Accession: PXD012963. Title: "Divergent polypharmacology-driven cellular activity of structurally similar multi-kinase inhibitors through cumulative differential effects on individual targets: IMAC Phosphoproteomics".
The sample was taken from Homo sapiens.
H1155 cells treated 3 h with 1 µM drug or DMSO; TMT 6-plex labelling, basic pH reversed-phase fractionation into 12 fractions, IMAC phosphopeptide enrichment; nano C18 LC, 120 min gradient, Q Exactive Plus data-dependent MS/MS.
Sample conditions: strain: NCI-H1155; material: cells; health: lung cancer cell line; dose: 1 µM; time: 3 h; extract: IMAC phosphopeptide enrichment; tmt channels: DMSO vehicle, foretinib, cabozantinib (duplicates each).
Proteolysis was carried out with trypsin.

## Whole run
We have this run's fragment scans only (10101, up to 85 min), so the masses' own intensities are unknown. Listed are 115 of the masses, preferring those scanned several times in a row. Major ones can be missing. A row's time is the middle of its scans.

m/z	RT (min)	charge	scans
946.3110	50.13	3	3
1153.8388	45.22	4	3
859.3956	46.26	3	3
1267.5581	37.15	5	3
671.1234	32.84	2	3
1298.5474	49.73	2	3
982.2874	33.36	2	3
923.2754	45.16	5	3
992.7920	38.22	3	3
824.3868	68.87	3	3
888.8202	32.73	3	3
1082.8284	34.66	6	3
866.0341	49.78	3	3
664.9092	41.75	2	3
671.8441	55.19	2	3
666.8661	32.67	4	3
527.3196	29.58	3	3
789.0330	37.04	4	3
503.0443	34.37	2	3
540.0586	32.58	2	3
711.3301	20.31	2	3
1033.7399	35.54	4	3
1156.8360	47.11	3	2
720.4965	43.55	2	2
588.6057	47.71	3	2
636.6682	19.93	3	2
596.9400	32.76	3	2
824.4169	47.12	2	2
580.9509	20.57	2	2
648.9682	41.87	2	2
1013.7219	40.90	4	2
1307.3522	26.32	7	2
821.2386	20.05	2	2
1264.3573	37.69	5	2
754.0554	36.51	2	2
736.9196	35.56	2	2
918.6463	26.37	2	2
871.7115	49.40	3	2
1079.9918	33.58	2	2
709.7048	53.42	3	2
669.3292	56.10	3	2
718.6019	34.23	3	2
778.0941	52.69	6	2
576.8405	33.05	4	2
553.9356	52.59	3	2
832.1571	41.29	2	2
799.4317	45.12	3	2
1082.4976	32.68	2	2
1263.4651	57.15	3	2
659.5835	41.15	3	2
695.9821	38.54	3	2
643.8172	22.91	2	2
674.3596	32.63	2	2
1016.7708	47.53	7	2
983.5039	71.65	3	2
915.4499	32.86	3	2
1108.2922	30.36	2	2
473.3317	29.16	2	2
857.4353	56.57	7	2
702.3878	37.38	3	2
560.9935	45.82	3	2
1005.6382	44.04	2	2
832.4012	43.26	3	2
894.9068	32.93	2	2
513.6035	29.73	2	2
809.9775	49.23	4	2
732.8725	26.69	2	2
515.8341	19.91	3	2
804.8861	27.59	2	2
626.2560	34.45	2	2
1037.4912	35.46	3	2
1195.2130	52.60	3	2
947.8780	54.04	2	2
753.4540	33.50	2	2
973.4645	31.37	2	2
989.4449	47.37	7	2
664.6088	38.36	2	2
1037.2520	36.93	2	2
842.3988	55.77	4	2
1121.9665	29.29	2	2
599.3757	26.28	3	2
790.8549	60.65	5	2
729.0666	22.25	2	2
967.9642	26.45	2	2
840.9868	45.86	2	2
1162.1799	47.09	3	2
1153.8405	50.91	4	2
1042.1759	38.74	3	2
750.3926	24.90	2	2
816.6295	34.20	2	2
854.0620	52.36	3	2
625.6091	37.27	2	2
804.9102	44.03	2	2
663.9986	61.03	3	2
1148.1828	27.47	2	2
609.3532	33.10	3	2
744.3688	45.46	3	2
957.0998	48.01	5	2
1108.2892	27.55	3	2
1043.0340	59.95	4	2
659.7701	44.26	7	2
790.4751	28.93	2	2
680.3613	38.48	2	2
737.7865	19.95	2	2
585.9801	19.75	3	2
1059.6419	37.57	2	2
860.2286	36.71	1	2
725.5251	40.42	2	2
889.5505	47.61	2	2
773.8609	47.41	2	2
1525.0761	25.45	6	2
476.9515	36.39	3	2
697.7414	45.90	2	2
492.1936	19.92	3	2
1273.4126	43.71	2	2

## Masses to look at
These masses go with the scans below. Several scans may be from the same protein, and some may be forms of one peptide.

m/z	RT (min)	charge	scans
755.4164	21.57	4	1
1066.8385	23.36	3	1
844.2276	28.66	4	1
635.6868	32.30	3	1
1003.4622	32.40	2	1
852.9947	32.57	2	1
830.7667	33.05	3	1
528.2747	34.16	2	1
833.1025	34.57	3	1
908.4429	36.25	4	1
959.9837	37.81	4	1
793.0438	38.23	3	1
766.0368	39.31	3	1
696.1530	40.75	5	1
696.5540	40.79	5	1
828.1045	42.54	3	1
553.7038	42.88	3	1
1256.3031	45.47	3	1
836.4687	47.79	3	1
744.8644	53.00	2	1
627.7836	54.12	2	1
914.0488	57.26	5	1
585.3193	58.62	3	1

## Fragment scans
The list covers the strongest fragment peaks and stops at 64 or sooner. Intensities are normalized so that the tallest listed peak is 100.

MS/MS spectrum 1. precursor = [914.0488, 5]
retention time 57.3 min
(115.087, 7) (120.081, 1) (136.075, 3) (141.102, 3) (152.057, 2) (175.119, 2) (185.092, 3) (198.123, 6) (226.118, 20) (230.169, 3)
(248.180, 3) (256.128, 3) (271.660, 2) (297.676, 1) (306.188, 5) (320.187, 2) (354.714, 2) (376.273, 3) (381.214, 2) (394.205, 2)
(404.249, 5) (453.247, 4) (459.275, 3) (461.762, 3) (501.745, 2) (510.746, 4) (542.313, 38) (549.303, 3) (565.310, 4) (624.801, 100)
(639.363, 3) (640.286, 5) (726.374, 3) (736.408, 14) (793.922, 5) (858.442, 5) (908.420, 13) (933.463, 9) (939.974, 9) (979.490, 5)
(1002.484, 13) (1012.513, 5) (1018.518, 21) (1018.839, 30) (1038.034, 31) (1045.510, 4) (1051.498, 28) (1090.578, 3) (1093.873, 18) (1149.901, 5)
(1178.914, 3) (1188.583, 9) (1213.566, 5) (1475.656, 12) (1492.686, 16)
Sequence: (+229.16)-TQT(+79.97)PPVSPAPQPTEERLPSS(+79.97)PVYEDAASFK(+229.16)AELSYR with an M+2 precursor (more likely than not); else (+229.16)-TQT(+79.97)PPVSPAPQPTEERLPS(+79.97)SPVYEDAASFK(+229.16)AELSYR with an M+2 precursor (less likely); else (+229.16)-TQT(+79.97)PPVS(+79.97)PAPQPTEERLPSSPVYEDAASFK(+229.16)AELSYR with an M+2 precursor (less likely)
From: Src substrate cortactin (CTTN, Q14247), if the peptide is right
Fragment ions (top candidate): {"y1": 175.119, "y11 2+": 736.408, "y12 2+": 793.922, "y13 2+": 858.442, "y14 2+": 939.974, "y16 2+": 1038.034, "y19 2+": 1213.566, "y28 3+": 1149.901, "b2": 459.275, "b3": 640.286, "b6": 933.463, "b9": 1188.583, "b3-H3PO4": 542.313, "b4-H3PO4": 639.363, "b7-H2O": 1002.484, "SP internal": 185.092, "PQ-CO internal": 198.123, "PQ internal": 226.118, "SPA internal": 256.128, "PPVS internal": 381.214, "PAPQ internal": 394.205, "PPVSPA internal": 549.303, "PTEERL internal": 726.374, "imm F": 120.081, "imm Y": 136.075, "cleaved tag": 230.169}

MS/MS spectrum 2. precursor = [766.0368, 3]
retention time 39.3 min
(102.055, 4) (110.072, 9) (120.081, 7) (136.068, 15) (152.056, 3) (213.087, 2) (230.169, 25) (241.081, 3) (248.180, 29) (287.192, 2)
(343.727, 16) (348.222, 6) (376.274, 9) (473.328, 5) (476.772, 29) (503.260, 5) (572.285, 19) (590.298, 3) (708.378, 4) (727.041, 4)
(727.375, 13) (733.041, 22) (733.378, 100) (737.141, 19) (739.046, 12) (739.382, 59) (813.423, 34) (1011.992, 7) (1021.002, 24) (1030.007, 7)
Sequence: (+229.16)-GSES(+79.97)PNSFLDQEYRK(+229.16) with an M+1 precursor (more likely than not); else (+229.16)-GSESPNS(+79.97)FLDQEYRK(+229.16) with an M+1 precursor (less likely)
From: Connector enhancer of kinase suppressor of ras 2 (CNKSR2, Q8WXI2), if the peptide is right
Fragment ions (top candidate): {"y1": 376.274, "y3 2+": 348.222, "y5 2+": 476.772, "y11 2+": 813.423, "b1": 287.192, "b3": 503.260, "b4-H3PO4": 572.285, "p-H3PO4 3+": 733.041, "imm E": 102.055, "imm F": 120.081, "cleaved tag": 230.169, "p-H3PO4 3+ 13C": 733.378}

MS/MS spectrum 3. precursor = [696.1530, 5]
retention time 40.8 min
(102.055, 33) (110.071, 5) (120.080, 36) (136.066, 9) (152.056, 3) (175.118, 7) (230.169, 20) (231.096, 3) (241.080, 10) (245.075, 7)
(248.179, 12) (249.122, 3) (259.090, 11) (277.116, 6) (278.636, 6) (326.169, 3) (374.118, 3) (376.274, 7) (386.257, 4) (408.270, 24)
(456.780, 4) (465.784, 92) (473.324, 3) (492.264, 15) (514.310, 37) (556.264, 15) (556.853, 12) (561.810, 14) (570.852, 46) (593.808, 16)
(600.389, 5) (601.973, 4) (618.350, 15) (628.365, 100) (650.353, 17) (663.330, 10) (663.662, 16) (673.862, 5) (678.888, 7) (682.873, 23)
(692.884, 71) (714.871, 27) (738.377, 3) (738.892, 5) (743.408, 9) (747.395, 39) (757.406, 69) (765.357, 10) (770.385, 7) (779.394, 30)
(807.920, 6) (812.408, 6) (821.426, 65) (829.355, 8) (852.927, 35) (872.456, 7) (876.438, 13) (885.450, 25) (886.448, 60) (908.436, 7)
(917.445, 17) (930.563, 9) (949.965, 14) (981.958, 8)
Sequence: (+229.16)-K(+229.16)IDDPIDEEEEFEELK(+229.16)GSEPHM(+15.99)R with an M+1 precursor (almost certain)
From: PH-interacting protein (PHIP, Q8WWQ0)
Fragment ions: {"y1": 175.118, "y4": 556.264, "y4 2+": 278.636, "y7": 829.355, "y8 2+": 593.808, "y9 2+": 650.353, "y10 2+": 714.871, "y11 2+": 779.394, "y12 2+": 852.927, "y13 2+": 917.445, "b3 2+": 408.270, "b4": 930.563, "b4 2+": 465.784, "b5 2+": 514.310, "b6 2+": 570.852, "b7 2+": 628.365, "b8 2+": 692.884, "b9 2+": 757.406, "b11 2+": 886.448, "y4-CH4SO": 492.264, "y7-CH4SO": 765.357, "y8-CH4SO 2+": 561.810, "y9-CH4SO 2+": 618.350, "y10-CH4SO 2+": 682.873, "y11-CH4SO 2+": 747.395, "y11-H2O 2+": 770.385, "y13-CH4SO 2+": 885.450, "y13-H2O 2+": 908.436, "b4-H2O 2+": 456.780, "EE-CO internal": 231.096, "EE-H2O internal": 241.080, "DE internal": 245.075, "EF-CO internal": 249.122, "EE internal": 259.090, "EF internal": 277.116, "DPI internal": 326.169, "DEE internal": 374.118, "ELK(+229.16) internal": 600.389, "imm E": 102.055, "imm H": 110.071, "imm F": 120.080, "cleaved tag": 230.169}

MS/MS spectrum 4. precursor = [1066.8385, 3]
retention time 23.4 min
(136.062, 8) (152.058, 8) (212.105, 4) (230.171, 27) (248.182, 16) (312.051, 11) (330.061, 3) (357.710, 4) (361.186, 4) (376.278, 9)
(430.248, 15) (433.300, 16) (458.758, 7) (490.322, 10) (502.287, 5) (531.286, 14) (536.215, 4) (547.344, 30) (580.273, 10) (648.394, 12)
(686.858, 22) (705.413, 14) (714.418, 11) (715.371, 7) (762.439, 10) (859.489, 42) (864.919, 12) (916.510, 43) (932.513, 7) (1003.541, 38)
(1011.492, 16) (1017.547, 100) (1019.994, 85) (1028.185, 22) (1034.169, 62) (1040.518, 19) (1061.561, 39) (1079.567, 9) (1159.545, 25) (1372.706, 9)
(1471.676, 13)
Sequence: (+229.16)-ARTSS(+79.97)FAEPGGGGGGGGGGPGGSASGPGGTGGGK(+229.16) (about even); else (+229.16)-ARTS(+79.97)SFAEPGGGGGGGGGGPGGSASGPGGTGGGK(+229.16) (less likely); else (+229.16)-ART(+79.97)SSFAEPGGGGGGGGGGPGGSASGPGGTGGGK(+229.16) (less likely)
From: Glycogen synthase kinase-3 alpha (GSK3A, P49840)
Fragment ions (top candidate): {"y1": 376.278, "y2": 433.300, "y3": 490.322, "y4": 547.344, "y5": 648.394, "y6": 705.413, "y7": 762.439, "y8": 859.489, "y8 2+": 430.248, "y9": 916.510, "y9 2+": 458.758, "y10": 1003.541, "y15": 1372.706, "y15 2+": 686.858, "y16 2+": 715.371, "b8": 1159.545, "b8 2+": 580.273, "y26-H2O 2+": 1011.492, "b5-H3PO4": 714.418, "b5-H3PO4 2+": 357.710, "b7-H3PO4": 932.513, "b8-H3PO4": 1061.561, "b8-H3PO4 2+": 531.286, "b19-H3PO4 2+": 864.919, "PGG internal": 212.105, "cleaved tag": 230.171}

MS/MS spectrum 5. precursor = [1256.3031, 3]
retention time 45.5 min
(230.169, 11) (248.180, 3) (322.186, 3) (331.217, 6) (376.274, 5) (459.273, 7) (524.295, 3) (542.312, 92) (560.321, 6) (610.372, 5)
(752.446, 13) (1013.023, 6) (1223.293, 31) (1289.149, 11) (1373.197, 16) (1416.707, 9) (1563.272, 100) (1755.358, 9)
Sequence: (+229.16)-TQTPPVS(+79.97)PAPQPTEERLPSSPVYEDAASFK(+229.16) with an M+2 precursor (more likely than not); else (+229.16)-TQT(+79.97)PPVSPAPQPTEERLPSSPVYEDAASFK(+229.16) with an M+2 precursor (less likely)
From: Src substrate cortactin (CTTN, Q14247)
Fragment ions (top candidate): {"y1": 376.274, "y3": 610.372, "y5": 752.446, "y16 2+": 1013.023, "y21 2+": 1289.149, "y23 2+": 1373.197, "b1": 331.217, "b2": 459.273, "b3": 560.321, "b3-H2O": 542.312, "cleaved tag": 230.169}

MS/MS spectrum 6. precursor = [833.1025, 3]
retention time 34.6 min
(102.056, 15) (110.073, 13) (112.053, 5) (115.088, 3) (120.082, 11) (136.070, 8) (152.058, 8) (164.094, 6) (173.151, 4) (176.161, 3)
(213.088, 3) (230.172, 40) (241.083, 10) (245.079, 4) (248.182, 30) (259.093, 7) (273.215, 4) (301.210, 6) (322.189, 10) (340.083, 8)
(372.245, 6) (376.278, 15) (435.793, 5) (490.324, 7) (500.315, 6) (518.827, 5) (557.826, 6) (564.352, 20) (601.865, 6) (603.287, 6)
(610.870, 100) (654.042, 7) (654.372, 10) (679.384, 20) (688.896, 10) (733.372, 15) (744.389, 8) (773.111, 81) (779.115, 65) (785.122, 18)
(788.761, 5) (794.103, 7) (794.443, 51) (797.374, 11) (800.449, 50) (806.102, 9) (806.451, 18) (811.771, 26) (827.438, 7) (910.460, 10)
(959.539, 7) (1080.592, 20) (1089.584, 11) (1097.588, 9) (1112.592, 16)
Sequence: (+229.16)-AAM(+15.99)YDIISS(+79.97)PSK(+229.16)DSTK(+229.16) (more likely than not); else (+229.16)-AAM(+15.99)YDIIS(+79.97)SPSK(+229.16)DSTK(+229.16) (less likely)
From: Nipped-B-like protein (NIPBL, Q6KC79)
Fragment ions (top candidate): {"y1": 376.278, "y4": 679.384, "y5 2+": 518.827, "y7 2+": 610.870, "b1": 301.210, "b2": 372.245, "b5": 797.374, "b6": 910.460, "y7-H2O 2+": 601.865, "y9-H3PO4 2+": 688.896, "b5-CH4SO": 733.372, "a1": 273.215, "p-H3PO4 3+": 800.449, "p-CH4SO 3+": 811.771, "p-NH3 3+": 827.438, "cleaved tag": 230.172}

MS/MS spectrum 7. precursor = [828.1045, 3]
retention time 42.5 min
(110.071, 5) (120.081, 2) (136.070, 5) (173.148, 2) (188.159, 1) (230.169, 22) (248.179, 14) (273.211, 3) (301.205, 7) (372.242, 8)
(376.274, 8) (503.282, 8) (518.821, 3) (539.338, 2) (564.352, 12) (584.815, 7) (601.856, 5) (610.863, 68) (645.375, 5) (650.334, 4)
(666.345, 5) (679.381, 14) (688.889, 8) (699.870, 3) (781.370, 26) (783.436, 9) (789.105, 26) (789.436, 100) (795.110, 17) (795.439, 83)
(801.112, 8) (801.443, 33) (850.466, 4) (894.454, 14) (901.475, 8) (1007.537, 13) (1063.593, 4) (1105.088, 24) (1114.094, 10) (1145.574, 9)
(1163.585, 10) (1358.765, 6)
Sequence: (+229.16)-AAMYDIISS(+79.97)PSK(+229.16)DSTK(+229.16) with an M+1 precursor (highly likely)
From: Nipped-B-like protein (NIPBL, Q6KC79)
Fragment ions: {"y1": 376.274, "y3": 564.352, "y4": 679.381, "y5 2+": 518.821, "y7 2+": 610.863, "b1": 301.205, "b2": 372.242, "b3": 503.282, "b4": 666.345, "b5": 781.370, "b6": 894.454, "b7": 1007.537, "y7-H2O 2+": 601.856, "y8-H3PO4 2+": 645.375, "y9-H3PO4 2+": 688.889, "b9-H3PO4": 1163.585, "a1": 273.211, "p-H3PO4 3+": 795.110, "cleaved tag": 230.169, "p-H3PO4 3+ 13C": 795.439}

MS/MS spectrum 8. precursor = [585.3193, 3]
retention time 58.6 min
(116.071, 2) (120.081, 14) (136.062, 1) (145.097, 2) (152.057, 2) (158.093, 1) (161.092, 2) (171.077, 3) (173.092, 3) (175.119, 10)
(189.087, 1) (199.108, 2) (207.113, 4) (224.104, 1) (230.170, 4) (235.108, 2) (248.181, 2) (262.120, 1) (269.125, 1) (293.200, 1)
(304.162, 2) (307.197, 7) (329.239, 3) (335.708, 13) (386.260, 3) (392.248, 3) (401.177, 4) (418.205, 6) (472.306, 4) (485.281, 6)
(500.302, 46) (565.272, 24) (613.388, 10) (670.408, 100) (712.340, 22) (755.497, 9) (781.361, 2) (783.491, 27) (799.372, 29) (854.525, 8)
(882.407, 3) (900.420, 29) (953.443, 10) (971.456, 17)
Sequence: (+229.16)-VGNLGLATSFFNER (almost certain)
From: ATP-dependent RNA helicase DDX3X (DDX3X, O00571)
Fragment ions: {"y1": 175.119, "y2": 304.162, "y3": 418.205, "y4": 565.272, "y5": 712.340, "y6": 799.372, "y7": 900.420, "y8": 971.456, "b1": 329.239, "b2": 386.260, "b3": 500.302, "b4": 613.388, "b5": 670.408, "b6": 783.491, "b7": 854.525, "y1-NH3": 158.093, "y3-NH3": 401.177, "y6-H2O": 781.361, "y7-H2O": 882.407, "y8-H2O": 953.443, "a3": 472.306, "a6": 755.497, "AT-CO internal": 145.097, "TS-CO internal": 161.092, "TS-H2O internal": 171.077, "AT internal": 173.092, "TS internal": 189.087, "SF-CO internal": 207.113, "SF internal": 235.108, "FN internal": 262.120, "imm F": 120.081, "cleaved tag": 230.170}

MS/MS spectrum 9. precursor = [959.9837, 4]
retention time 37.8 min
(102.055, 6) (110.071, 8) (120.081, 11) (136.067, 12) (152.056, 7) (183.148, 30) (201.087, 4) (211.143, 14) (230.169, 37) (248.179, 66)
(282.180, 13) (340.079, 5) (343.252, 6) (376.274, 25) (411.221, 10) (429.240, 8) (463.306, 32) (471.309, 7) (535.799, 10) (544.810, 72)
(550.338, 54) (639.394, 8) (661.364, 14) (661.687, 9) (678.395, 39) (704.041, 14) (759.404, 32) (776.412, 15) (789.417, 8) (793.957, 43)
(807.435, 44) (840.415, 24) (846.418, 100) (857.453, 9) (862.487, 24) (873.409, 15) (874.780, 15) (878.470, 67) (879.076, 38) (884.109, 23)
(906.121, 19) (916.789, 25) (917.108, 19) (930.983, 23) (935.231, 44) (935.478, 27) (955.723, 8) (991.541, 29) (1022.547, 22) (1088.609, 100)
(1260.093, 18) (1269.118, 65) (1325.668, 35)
Sequence: (+229.16)-LSDVDANTAIK(+229.16)HEEQS(+79.97)NEDIPIAEQSSK(+229.16) with an M+1 precursor (highly likely); else (+229.16)-LSDVDANTAIK(+229.16)HEEQS(+79.97)N(+0.98)EDIPIAEQSSK(+229.16) (less likely)
From: TP53-binding protein 1 (TP53BP1, Q12888)
Fragment ions (top candidate): {"y1": 376.274, "y2": 463.306, "y3": 550.338, "y4": 678.395, "y5": 807.435, "y6": 878.470, "y8": 1088.609, "y8 2+": 544.810, "b1": 343.252, "b5": 759.404, "b11 2+": 793.957, "b12 2+": 862.487, "b15 3+": 704.041, "b19 3+": 879.076, "y8-H2O 2+": 535.799, "b19-H3PO4 2+": 1269.118, "b20-H3PO4 2+": 1325.668, "p-H3PO4 4+": 935.231, "IP-CO internal": 183.148, "AE internal": 201.087, "IP internal": 211.143, "PIA internal": 282.180, "PIAE internal": 411.221, "imm E": 102.055, "imm H": 110.071, "cleaved tag": 230.169, "p-H3PO4 4+ 13C": 935.478}

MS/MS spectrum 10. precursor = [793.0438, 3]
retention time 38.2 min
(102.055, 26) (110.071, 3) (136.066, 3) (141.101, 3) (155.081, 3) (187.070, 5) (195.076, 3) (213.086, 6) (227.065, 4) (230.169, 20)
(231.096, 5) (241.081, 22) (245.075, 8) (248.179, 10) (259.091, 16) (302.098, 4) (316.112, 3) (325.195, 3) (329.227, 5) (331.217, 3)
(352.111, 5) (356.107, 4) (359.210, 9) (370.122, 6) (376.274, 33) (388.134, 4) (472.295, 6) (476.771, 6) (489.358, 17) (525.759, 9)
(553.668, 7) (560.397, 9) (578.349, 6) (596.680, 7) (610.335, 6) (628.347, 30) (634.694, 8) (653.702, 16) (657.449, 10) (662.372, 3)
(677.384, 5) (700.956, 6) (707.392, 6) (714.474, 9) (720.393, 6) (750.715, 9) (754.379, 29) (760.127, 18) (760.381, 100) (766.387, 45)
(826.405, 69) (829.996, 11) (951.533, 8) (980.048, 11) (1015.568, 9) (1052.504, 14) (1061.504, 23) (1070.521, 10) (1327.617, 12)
Sequence: (+229.16)-EISS(+79.97)PARPC(+57.02)SFEEAMK(+229.16) (highly likely); else (+229.16)-EIS(+79.97)SPARPC(+57.02)SFEEAMK(+229.16) (less likely)
From: Nuclear factor of activated T-cells 5 (NFAT5, O94916)
Fragment ions (top candidate): {"y1": 376.274, "y3": 578.349, "y4": 707.392, "y9": 1327.617, "y12 2+": 826.405, "b1": 359.210, "b2": 472.295, "b7 2+": 525.759, "b4-H3PO4": 628.347, "b7-H3PO4 2+": 476.771, "a1": 331.217, "p-H3PO4 3+": 760.381, "PAR internal": 325.195, "imm E": 102.055, "cleaved tag": 230.169}

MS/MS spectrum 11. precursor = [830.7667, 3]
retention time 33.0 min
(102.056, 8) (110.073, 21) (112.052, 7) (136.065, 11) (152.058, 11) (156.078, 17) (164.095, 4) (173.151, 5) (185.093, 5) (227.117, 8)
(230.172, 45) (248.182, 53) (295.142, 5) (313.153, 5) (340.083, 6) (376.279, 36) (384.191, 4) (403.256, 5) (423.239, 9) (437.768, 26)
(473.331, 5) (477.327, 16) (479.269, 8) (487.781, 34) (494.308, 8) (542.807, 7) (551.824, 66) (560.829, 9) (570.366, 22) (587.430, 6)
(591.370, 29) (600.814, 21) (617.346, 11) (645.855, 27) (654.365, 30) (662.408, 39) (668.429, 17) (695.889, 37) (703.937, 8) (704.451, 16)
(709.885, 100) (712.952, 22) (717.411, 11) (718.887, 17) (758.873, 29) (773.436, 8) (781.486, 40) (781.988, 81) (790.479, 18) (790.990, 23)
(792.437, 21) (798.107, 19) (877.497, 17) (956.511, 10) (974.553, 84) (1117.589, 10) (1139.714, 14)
Sequence: (+229.16)-K(+229.16)SMS(+79.97)LDMGQPSQANTK(+229.16) (highly likely)
From: Neurofibromin (NF1, P21359)
Fragment ions: {"y1": 376.279, "y2": 477.327, "y3": 591.370, "y4": 662.408, "y6": 877.497, "y7": 974.553, "y7 2+": 487.781, "b1": 587.430, "b3 2+": 403.256, "b6 2+": 600.814, "b9 2+": 758.873, "y5-NH3": 773.436, "y7-NH3 2+": 479.269, "y8-H2O 2+": 542.807, "b4-H3PO4 2+": 437.768, "b5-H3PO4 2+": 494.308, "b6-H3PO4 2+": 551.824, "b7-H3PO4 2+": 617.346, "b8-H3PO4 2+": 645.855, "b9-H3PO4 2+": 709.885, "p-H3PO4 3+": 798.107, "PS internal": 185.093, "QPS-H2O internal": 295.142, "QPS internal": 313.153, "PSQA internal": 384.191, "cleaved tag": 230.172}

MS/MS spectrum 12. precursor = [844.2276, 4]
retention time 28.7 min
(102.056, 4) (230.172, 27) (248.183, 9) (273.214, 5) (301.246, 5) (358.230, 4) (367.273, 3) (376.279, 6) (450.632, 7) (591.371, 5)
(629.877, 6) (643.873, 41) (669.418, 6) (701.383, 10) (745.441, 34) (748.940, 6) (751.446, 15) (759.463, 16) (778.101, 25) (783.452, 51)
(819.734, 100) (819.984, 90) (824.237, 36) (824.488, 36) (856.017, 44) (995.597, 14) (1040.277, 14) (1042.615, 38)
Sequence: (+229.16)-QSQQPMK(+229.16)PIS(+79.97)PVK(+229.16)DPVSPASQK(+229.16) (highly likely)
From: TP53-binding protein 1 (TP53BP1, Q12888)
Fragment ions: {"y1": 376.279, "y3": 591.371, "y5": 759.463, "y8": 1042.615, "y12 2+": 856.017, "b1": 358.230, "b4": 701.383, "b7 2+": 643.873, "b9 2+": 748.940, "b14 3+": 778.101, "y15-H3PO4 2+": 995.597, "b10-H3PO4 2+": 783.452, "p-H3PO4 4+": 819.734, "PVK(+229.16)D internal": 669.418, "cleaved tag": 230.172, "p-H3PO4 4+ 13C": 819.984}

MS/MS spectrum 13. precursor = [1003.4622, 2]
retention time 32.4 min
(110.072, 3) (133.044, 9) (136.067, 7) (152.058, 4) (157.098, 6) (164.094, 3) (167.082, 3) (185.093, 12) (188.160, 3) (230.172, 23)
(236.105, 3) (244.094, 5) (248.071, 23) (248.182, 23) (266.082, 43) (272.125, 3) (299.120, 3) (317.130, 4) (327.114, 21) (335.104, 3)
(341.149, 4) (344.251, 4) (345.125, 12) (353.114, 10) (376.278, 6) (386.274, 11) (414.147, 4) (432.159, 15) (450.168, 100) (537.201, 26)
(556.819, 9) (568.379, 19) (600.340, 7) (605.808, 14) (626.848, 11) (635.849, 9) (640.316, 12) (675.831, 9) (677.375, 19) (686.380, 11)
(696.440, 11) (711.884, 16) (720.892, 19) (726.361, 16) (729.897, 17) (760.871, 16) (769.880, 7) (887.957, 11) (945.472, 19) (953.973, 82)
Sequence: (+229.16)-RLS(+79.97)QSSLESATSPSC(+57.02)S (more likely than not); else (+229.16)-RLSQSS(+79.97)LESATSPSC(+57.02)S (less likely); else (+229.16)-RLSQS(+79.97)SLESATSPSC(+57.02)S (less likely)
From: Regulating synaptic membrane exocytosis protein 3 (RIMS3, Q9UJD0)
Fragment ions (top candidate): {"y2": 266.082, "y3": 353.114, "y4": 450.168, "y5": 537.201, "b1": 386.274, "b8 2+": 605.808, "y2-H2O": 248.071, "y3-H2O": 335.104, "y4-H2O": 432.159, "b3-H3PO4": 568.379, "b4-H3PO4": 696.440, "b8-H3PO4 2+": 556.819, "b9-H3PO4 2+": 600.340, "b9-H2O 2+": 640.316, "b10-H3PO4 2+": 635.849, "b11-H3PO4 2+": 686.380, "b11-H2O 2+": 726.361, "b12-H3PO4 2+": 729.897, "b12-H2O 2+": 769.880, "SP-CO internal": 157.098, "SP-H2O internal": 167.082, "SP internal": 185.093, "SPS internal": 272.125, "PSC(+57.02)-H2O internal": 327.114, "PSC(+57.02) internal": 345.125, "imm C(cam)": 133.044, "cleaved tag": 230.172}

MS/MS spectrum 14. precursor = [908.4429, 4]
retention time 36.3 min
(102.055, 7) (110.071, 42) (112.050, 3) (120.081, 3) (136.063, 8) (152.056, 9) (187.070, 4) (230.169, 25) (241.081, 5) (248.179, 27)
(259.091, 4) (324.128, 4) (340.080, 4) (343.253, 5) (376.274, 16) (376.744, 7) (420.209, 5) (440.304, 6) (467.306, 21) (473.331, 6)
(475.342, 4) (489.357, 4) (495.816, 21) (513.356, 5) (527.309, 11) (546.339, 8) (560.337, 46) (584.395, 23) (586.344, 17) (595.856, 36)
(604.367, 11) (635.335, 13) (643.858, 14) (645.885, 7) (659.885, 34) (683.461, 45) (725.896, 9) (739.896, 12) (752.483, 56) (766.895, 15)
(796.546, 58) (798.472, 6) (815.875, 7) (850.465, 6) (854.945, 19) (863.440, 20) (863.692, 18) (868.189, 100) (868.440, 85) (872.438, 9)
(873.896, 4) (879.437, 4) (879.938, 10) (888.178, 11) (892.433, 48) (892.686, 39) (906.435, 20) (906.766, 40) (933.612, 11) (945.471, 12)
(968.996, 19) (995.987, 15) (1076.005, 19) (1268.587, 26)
Sequence: (+229.16)-LGLAVIHGEAQC(+57.02)TELDMDDGRHS(+79.97)PPM(+15.99)VK(+229.16) (highly likely); else (+229.16)-LGLAVIHGEAQC(+57.02)TELDM(+15.99)DDGRHS(+79.97)PPMVK(+229.16) (less likely)
From: Phosphoribosyl pyrophosphate synthase-associated protein 1 (PRPSAP1, Q14558)
Fragment ions (top candidate): {"y1": 376.274, "y2": 475.342, "b1": 343.253, "b3": 513.356, "b4": 584.395, "b5": 683.461, "b6": 796.546, "b7": 933.612, "b7 2+": 467.306, "b8 2+": 495.816, "b9 2+": 560.337, "b10 2+": 595.856, "b11 2+": 659.885, "b12 2+": 739.896, "b14 2+": 854.945, "b16 2+": 968.996, "y3-H2O": 604.367, "y5-CH4SO": 752.483, "HGE internal": 324.128, "imm E": 102.055, "imm H": 110.071, "cleaved tag": 230.169}

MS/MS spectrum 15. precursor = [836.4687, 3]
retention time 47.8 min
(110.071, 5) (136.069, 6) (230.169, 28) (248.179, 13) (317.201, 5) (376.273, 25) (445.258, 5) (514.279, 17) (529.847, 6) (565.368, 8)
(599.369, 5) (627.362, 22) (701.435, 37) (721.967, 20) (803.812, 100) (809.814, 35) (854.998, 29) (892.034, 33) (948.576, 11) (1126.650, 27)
Sequence: (+229.16)-SQS(+79.97)LPGADSLLAK(+229.16)PIDK(+229.16) (almost certain)
From: Transformation/transcription domain-associated protein (TRRAP, Q9Y4A5)
Fragment ions: {"y1": 376.273, "y4": 701.435, "y5 2+": 529.847, "y6 2+": 565.368, "y9 2+": 721.967, "y13 2+": 892.034, "y14 2+": 948.576, "b1": 317.201, "b2": 445.258, "b3-H3PO4": 514.279, "b4-H3PO4": 627.362, "b13-H3PO4 2+": 854.998, "p-H3PO4 3+": 803.812, "cleaved tag": 230.169}

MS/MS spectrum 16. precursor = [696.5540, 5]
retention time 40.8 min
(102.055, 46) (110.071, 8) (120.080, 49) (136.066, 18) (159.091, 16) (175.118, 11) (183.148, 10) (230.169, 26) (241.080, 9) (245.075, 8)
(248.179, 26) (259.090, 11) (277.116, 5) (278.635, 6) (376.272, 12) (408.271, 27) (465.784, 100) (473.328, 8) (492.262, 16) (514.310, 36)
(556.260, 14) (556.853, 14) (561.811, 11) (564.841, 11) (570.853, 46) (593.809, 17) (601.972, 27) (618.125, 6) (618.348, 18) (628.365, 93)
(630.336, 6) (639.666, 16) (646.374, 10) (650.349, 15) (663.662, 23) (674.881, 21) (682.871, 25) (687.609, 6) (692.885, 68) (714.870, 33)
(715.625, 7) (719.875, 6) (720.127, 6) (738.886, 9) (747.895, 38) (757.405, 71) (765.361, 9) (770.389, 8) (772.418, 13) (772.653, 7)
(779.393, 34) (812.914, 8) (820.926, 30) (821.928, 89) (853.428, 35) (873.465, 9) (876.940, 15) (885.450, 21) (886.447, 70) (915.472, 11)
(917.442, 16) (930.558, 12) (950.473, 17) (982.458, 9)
Sequence: (+229.16)-K(+229.16)IDDPIDEEEEFEELK(+229.16)GSEPHM(+15.99)R with an M+3 precursor (almost certain)
From: PH-interacting protein (PHIP, Q8WWQ0)
Fragment ions: {"y1": 175.118, "y4": 556.260, "y4 2+": 278.635, "y8 2+": 593.809, "y9 2+": 650.349, "y10 2+": 714.870, "y11 2+": 779.393, "y13 2+": 917.442, "b3 2+": 408.271, "b4": 930.558, "b4 2+": 465.784, "b5 2+": 514.310, "b6 2+": 570.853, "b7 2+": 628.365, "b8 2+": 692.885, "b9 2+": 757.405, "b10 2+": 821.928, "b11 2+": 886.447, "y4-CH4SO": 492.262, "y7-CH4SO": 765.361, "y8-CH4SO 2+": 561.811, "y9-CH4SO 2+": 618.348, "y10-CH4SO 2+": 682.871, "y11-H2O 2+": 770.389, "y13-CH4SO 2+": 885.450, "b10-H2O 2+": 812.914, "EE-H2O internal": 241.080, "DE internal": 245.075, "EE internal": 259.090, "EF internal": 277.116, "imm E": 102.055, "imm H": 110.071, "imm F": 120.080, "cleaved tag": 230.169}

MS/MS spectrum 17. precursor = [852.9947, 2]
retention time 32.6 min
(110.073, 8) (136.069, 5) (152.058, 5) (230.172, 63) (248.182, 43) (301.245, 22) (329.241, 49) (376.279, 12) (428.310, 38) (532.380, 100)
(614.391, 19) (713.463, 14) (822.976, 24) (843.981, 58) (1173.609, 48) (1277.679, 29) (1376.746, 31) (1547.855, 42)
Sequence: (+229.16)-VVWVEESDK(+229.16)R (almost certain)
From: ATP-dependent RNA helicase DDX3X (DDX3X, O00571)
Fragment ions: {"y2": 532.380, "y8": 1277.679, "y9": 1376.746, "b1": 329.241, "b2": 428.310, "b3": 614.391, "b4": 713.463, "b8": 1173.609, "a1": 301.245, "p-H2O 2+": 843.981, "cleaved tag": 230.172}

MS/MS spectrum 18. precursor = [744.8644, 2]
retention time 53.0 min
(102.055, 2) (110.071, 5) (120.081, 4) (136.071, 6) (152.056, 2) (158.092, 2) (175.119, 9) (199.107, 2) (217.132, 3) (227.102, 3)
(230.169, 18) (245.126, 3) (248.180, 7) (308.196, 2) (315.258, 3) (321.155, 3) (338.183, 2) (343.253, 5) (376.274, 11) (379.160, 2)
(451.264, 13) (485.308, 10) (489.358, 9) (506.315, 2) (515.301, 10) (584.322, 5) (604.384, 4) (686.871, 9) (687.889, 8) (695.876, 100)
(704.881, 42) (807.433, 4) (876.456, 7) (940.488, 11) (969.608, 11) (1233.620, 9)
Sequence: (+229.16)-LGDS(+79.97)LQDLYR (almost certain)
From: Connector enhancer of kinase suppressor of ras 2 (CNKSR2, Q8WXI2)
Fragment ions: {"y1": 175.119, "y2": 338.183, "y3": 451.264, "y6": 807.433, "b1": 343.253, "b3": 515.301, "y1-NH3": 158.092, "y2-NH3": 321.155, "y7-H3PO4": 876.456, "b4-H3PO4": 584.322, "b7-H3PO4": 940.488, "a1": 315.258, "p-H3PO4 2+": 695.876, "cleaved tag": 230.169}

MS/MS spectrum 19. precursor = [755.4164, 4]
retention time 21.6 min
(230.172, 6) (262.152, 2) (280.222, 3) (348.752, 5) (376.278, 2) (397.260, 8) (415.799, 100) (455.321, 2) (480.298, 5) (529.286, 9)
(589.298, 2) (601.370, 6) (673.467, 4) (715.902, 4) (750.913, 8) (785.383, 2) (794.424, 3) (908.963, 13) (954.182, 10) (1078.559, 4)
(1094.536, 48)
Sequence: no confident match

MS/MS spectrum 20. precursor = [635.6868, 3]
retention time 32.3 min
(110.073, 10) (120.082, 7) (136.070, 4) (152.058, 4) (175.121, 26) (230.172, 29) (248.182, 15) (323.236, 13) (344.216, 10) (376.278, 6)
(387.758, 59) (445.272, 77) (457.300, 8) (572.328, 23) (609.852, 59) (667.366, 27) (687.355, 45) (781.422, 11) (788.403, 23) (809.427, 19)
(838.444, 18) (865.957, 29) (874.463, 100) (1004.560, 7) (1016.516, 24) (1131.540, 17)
Sequence: (+229.16)-NLDDTIDDEK(+229.16)LR (almost certain)
From: Polyadenylate-binding protein 4 (PABPC4, Q13310) (or a close relative)
Fragment ions: {"y1": 175.121, "y3 2+": 323.236, "y4 2+": 387.758, "y5 2+": 445.272, "y6": 1004.560, "y8 2+": 609.852, "y9 2+": 667.366, "y11 2+": 781.422, "b1": 344.216, "b2": 457.300, "b3": 572.328, "b4": 687.355, "b5": 788.403, "b7": 1016.516, "b8": 1131.540, "b10 2+": 809.427, "cleaved tag": 230.172}

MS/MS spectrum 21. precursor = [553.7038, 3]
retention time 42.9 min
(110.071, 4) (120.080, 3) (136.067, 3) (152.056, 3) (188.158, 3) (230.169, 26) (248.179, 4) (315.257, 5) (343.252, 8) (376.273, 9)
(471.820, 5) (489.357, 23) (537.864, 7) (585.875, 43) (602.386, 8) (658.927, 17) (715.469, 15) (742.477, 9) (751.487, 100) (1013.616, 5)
Sequence: (+229.16)-LIEK(+229.16)LDIK(+229.16) (almost certain)
From: Elongation factor 2 (EEF2, P13639)
Fragment ions: {"y1": 376.273, "y2": 489.357, "y5 2+": 537.864, "y6 2+": 602.386, "y7 2+": 658.927, "b1": 343.252, "b4 2+": 471.820, "b6 2+": 585.875, "a1": 315.257, "cleaved tag": 230.169}

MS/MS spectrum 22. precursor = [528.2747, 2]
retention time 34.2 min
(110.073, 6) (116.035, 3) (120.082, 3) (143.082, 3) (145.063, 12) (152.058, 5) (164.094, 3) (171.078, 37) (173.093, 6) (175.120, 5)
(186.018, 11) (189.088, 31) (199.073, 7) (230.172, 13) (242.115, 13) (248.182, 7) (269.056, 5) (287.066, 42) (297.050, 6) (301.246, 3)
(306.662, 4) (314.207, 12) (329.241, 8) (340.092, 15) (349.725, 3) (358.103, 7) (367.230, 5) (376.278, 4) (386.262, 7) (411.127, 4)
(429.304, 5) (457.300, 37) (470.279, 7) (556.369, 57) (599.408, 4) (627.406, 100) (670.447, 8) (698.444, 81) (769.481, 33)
Sequence: (+229.16)-VGAVAAATS(+79.97) (more likely than not); else (+229.16)-VGAVAAAT(+79.97)S (less likely)
From: Polyadenylate-binding protein 4 (PABPC4, Q13310)
Fragment ions (top candidate): {"y1": 186.018, "y2": 287.066, "y3": 358.103, "b1": 329.241, "b2": 386.262, "b3": 457.300, "b4": 556.369, "b5": 627.406, "b6": 698.444, "b7": 769.481, "y2-H3PO4": 189.088, "y2-H2O": 269.056, "y3-H2O": 340.092, "y4-H2O": 411.127, "a1": 301.246, "a3": 429.304, "a5": 599.408, "a6": 670.447, "AA internal": 143.082, "AT internal": 173.093, "cleaved tag": 230.172}

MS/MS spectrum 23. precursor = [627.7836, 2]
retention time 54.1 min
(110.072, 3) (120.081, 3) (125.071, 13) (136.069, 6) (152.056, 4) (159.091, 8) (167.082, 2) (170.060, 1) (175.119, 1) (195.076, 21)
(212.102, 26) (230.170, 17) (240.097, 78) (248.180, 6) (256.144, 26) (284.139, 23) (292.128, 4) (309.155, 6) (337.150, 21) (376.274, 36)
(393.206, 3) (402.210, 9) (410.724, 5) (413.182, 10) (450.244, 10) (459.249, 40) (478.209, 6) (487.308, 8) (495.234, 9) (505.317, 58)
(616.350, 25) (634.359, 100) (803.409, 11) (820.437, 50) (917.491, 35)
Sequence: (+42.01)-T(+79.97)NPWEEK(+229.16) (highly likely)
From: Ankyrin repeat domain-containing protein 50 (ANKRD50, Q9ULJ7)
Fragment ions: {"y1": 376.274, "y2": 505.317, "y3": 634.359, "y4": 820.437, "y4 2+": 410.724, "y5": 917.491, "y5 2+": 459.249, "y2-H2O": 487.308, "y3-H2O": 616.350, "y4-NH3": 803.409, "y4-NH3 2+": 402.210, "y5-H2O 2+": 450.244, "b2-H3PO4": 240.097, "b3-H3PO4": 337.150, "NP internal": 212.102, "PW-CO internal": 256.144, "PW internal": 284.139, "PWE internal": 413.182, "imm W": 159.091, "cleaved tag": 230.170}

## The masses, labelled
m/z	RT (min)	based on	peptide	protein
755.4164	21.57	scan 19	not assigned	-
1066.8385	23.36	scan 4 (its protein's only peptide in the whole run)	(+229.16)-ARTSS(+79.97)FAEPGGGGGGGGGGPGGSASGPGGTGGGK(+229.16) (site uncertain)	GSK3A (rests on one peptide)
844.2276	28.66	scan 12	(+229.16)-QSQQPMK(+229.16)PIS(+79.97)PVK(+229.16)DPVSPASQK(+229.16)	TP53BP1
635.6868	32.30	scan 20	(+229.16)-NLDDTIDDEK(+229.16)LR	PABPC4 (or a close relative)
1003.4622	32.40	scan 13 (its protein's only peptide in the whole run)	(+229.16)-RLS(+79.97)QSSLESATSPSC(+57.02)S (site uncertain)	RIMS3 (rests on one peptide)
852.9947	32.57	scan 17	(+229.16)-VVWVEESDK(+229.16)R	DDX3X
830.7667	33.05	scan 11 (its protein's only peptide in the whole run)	(+229.16)-K(+229.16)SMS(+79.97)LDMGQPSQANTK(+229.16)	NF1 (rests on one peptide)
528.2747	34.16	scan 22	(+229.16)-VGAVAAATS(+79.97) (site uncertain)	PABPC4
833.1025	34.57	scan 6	(+229.16)-AAM(+15.99)YDIISS(+79.97)PSK(+229.16)DSTK(+229.16) (site uncertain)	NIPBL
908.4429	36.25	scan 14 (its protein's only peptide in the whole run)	(+229.16)-LGLAVIHGEAQC(+57.02)TELDMDDGRHS(+79.97)PPM(+15.99)VK(+229.16) (site uncertain)	PRPSAP1 (rests on one peptide)
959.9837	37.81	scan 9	(+229.16)-LSDVDANTAIK(+229.16)HEEQS(+79.97)NEDIPIAEQSSK(+229.16) with an M+1 precursor	TP53BP1
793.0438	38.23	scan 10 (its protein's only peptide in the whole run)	(+229.16)-EISS(+79.97)PARPC(+57.02)SFEEAMK(+229.16) (site uncertain)	NFAT5 (rests on one peptide)
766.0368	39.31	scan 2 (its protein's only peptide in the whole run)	(+229.16)-GSES(+79.97)PNSFLDQEYRK(+229.16) with an M+1 precursor (uncertain)	CNKSR2, if the peptide is right (rests on one peptide)
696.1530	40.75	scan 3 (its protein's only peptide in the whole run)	(+229.16)-K(+229.16)IDDPIDEEEEFEELK(+229.16)GSEPHM(+15.99)R with an M+1 precursor	PHIP (rests on one peptide)
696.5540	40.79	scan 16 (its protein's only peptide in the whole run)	(+229.16)-K(+229.16)IDDPIDEEEEFEELK(+229.16)GSEPHM(+15.99)R with an M+3 precursor	PHIP (rests on one peptide)
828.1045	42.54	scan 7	(+229.16)-AAMYDIISS(+79.97)PSK(+229.16)DSTK(+229.16) with an M+1 precursor	NIPBL
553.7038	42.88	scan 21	(+229.16)-LIEK(+229.16)LDIK(+229.16)	EEF2
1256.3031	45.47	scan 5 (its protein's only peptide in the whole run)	(+229.16)-TQTPPVS(+79.97)PAPQPTEERLPSSPVYEDAASFK(+229.16) with an M+2 precursor (site uncertain)	CTTN (rests on one peptide)
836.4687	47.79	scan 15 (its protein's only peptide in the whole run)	(+229.16)-SQS(+79.97)LPGADSLLAK(+229.16)PIDK(+229.16)	TRRAP (rests on one peptide)
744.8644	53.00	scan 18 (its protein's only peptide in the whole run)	(+229.16)-LGDS(+79.97)LQDLYR	CNKSR2 (rests on one peptide)
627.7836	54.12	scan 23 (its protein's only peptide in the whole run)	(+42.01)-T(+79.97)NPWEEK(+229.16)	ANKRD50 (rests on one peptide)
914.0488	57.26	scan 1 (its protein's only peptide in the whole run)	(+229.16)-TQT(+79.97)PPVSPAPQPTEERLPSS(+79.97)PVYEDAASFK(+229.16)AELSYR with an M+2 precursor (uncertain)	CTTN, if the peptide is right (rests on one peptide)
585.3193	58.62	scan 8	(+229.16)-VGNLGLATSFFNER	DDX3X

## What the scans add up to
- Scans 8 and 17: 2 peptides of ATP-dependent RNA helicase DDX3X (DDX3X, O00571). These scans cover residues 419-428 and 535-548 of its 662 residues.
- Scans 9 and 12: 2 peptides of TP53-binding protein 1 (TP53BP1, Q12888). These scans cover residues 207-234 and 1085-1106 of its 1972 residues.
- Scans 20 and 22: 2 peptides of Polyadenylate-binding protein 4 (PABPC4, Q13310). These scans cover residues 300-311 and 636-644 of its 644 residues. 1 of the peptides could also come from a close relative.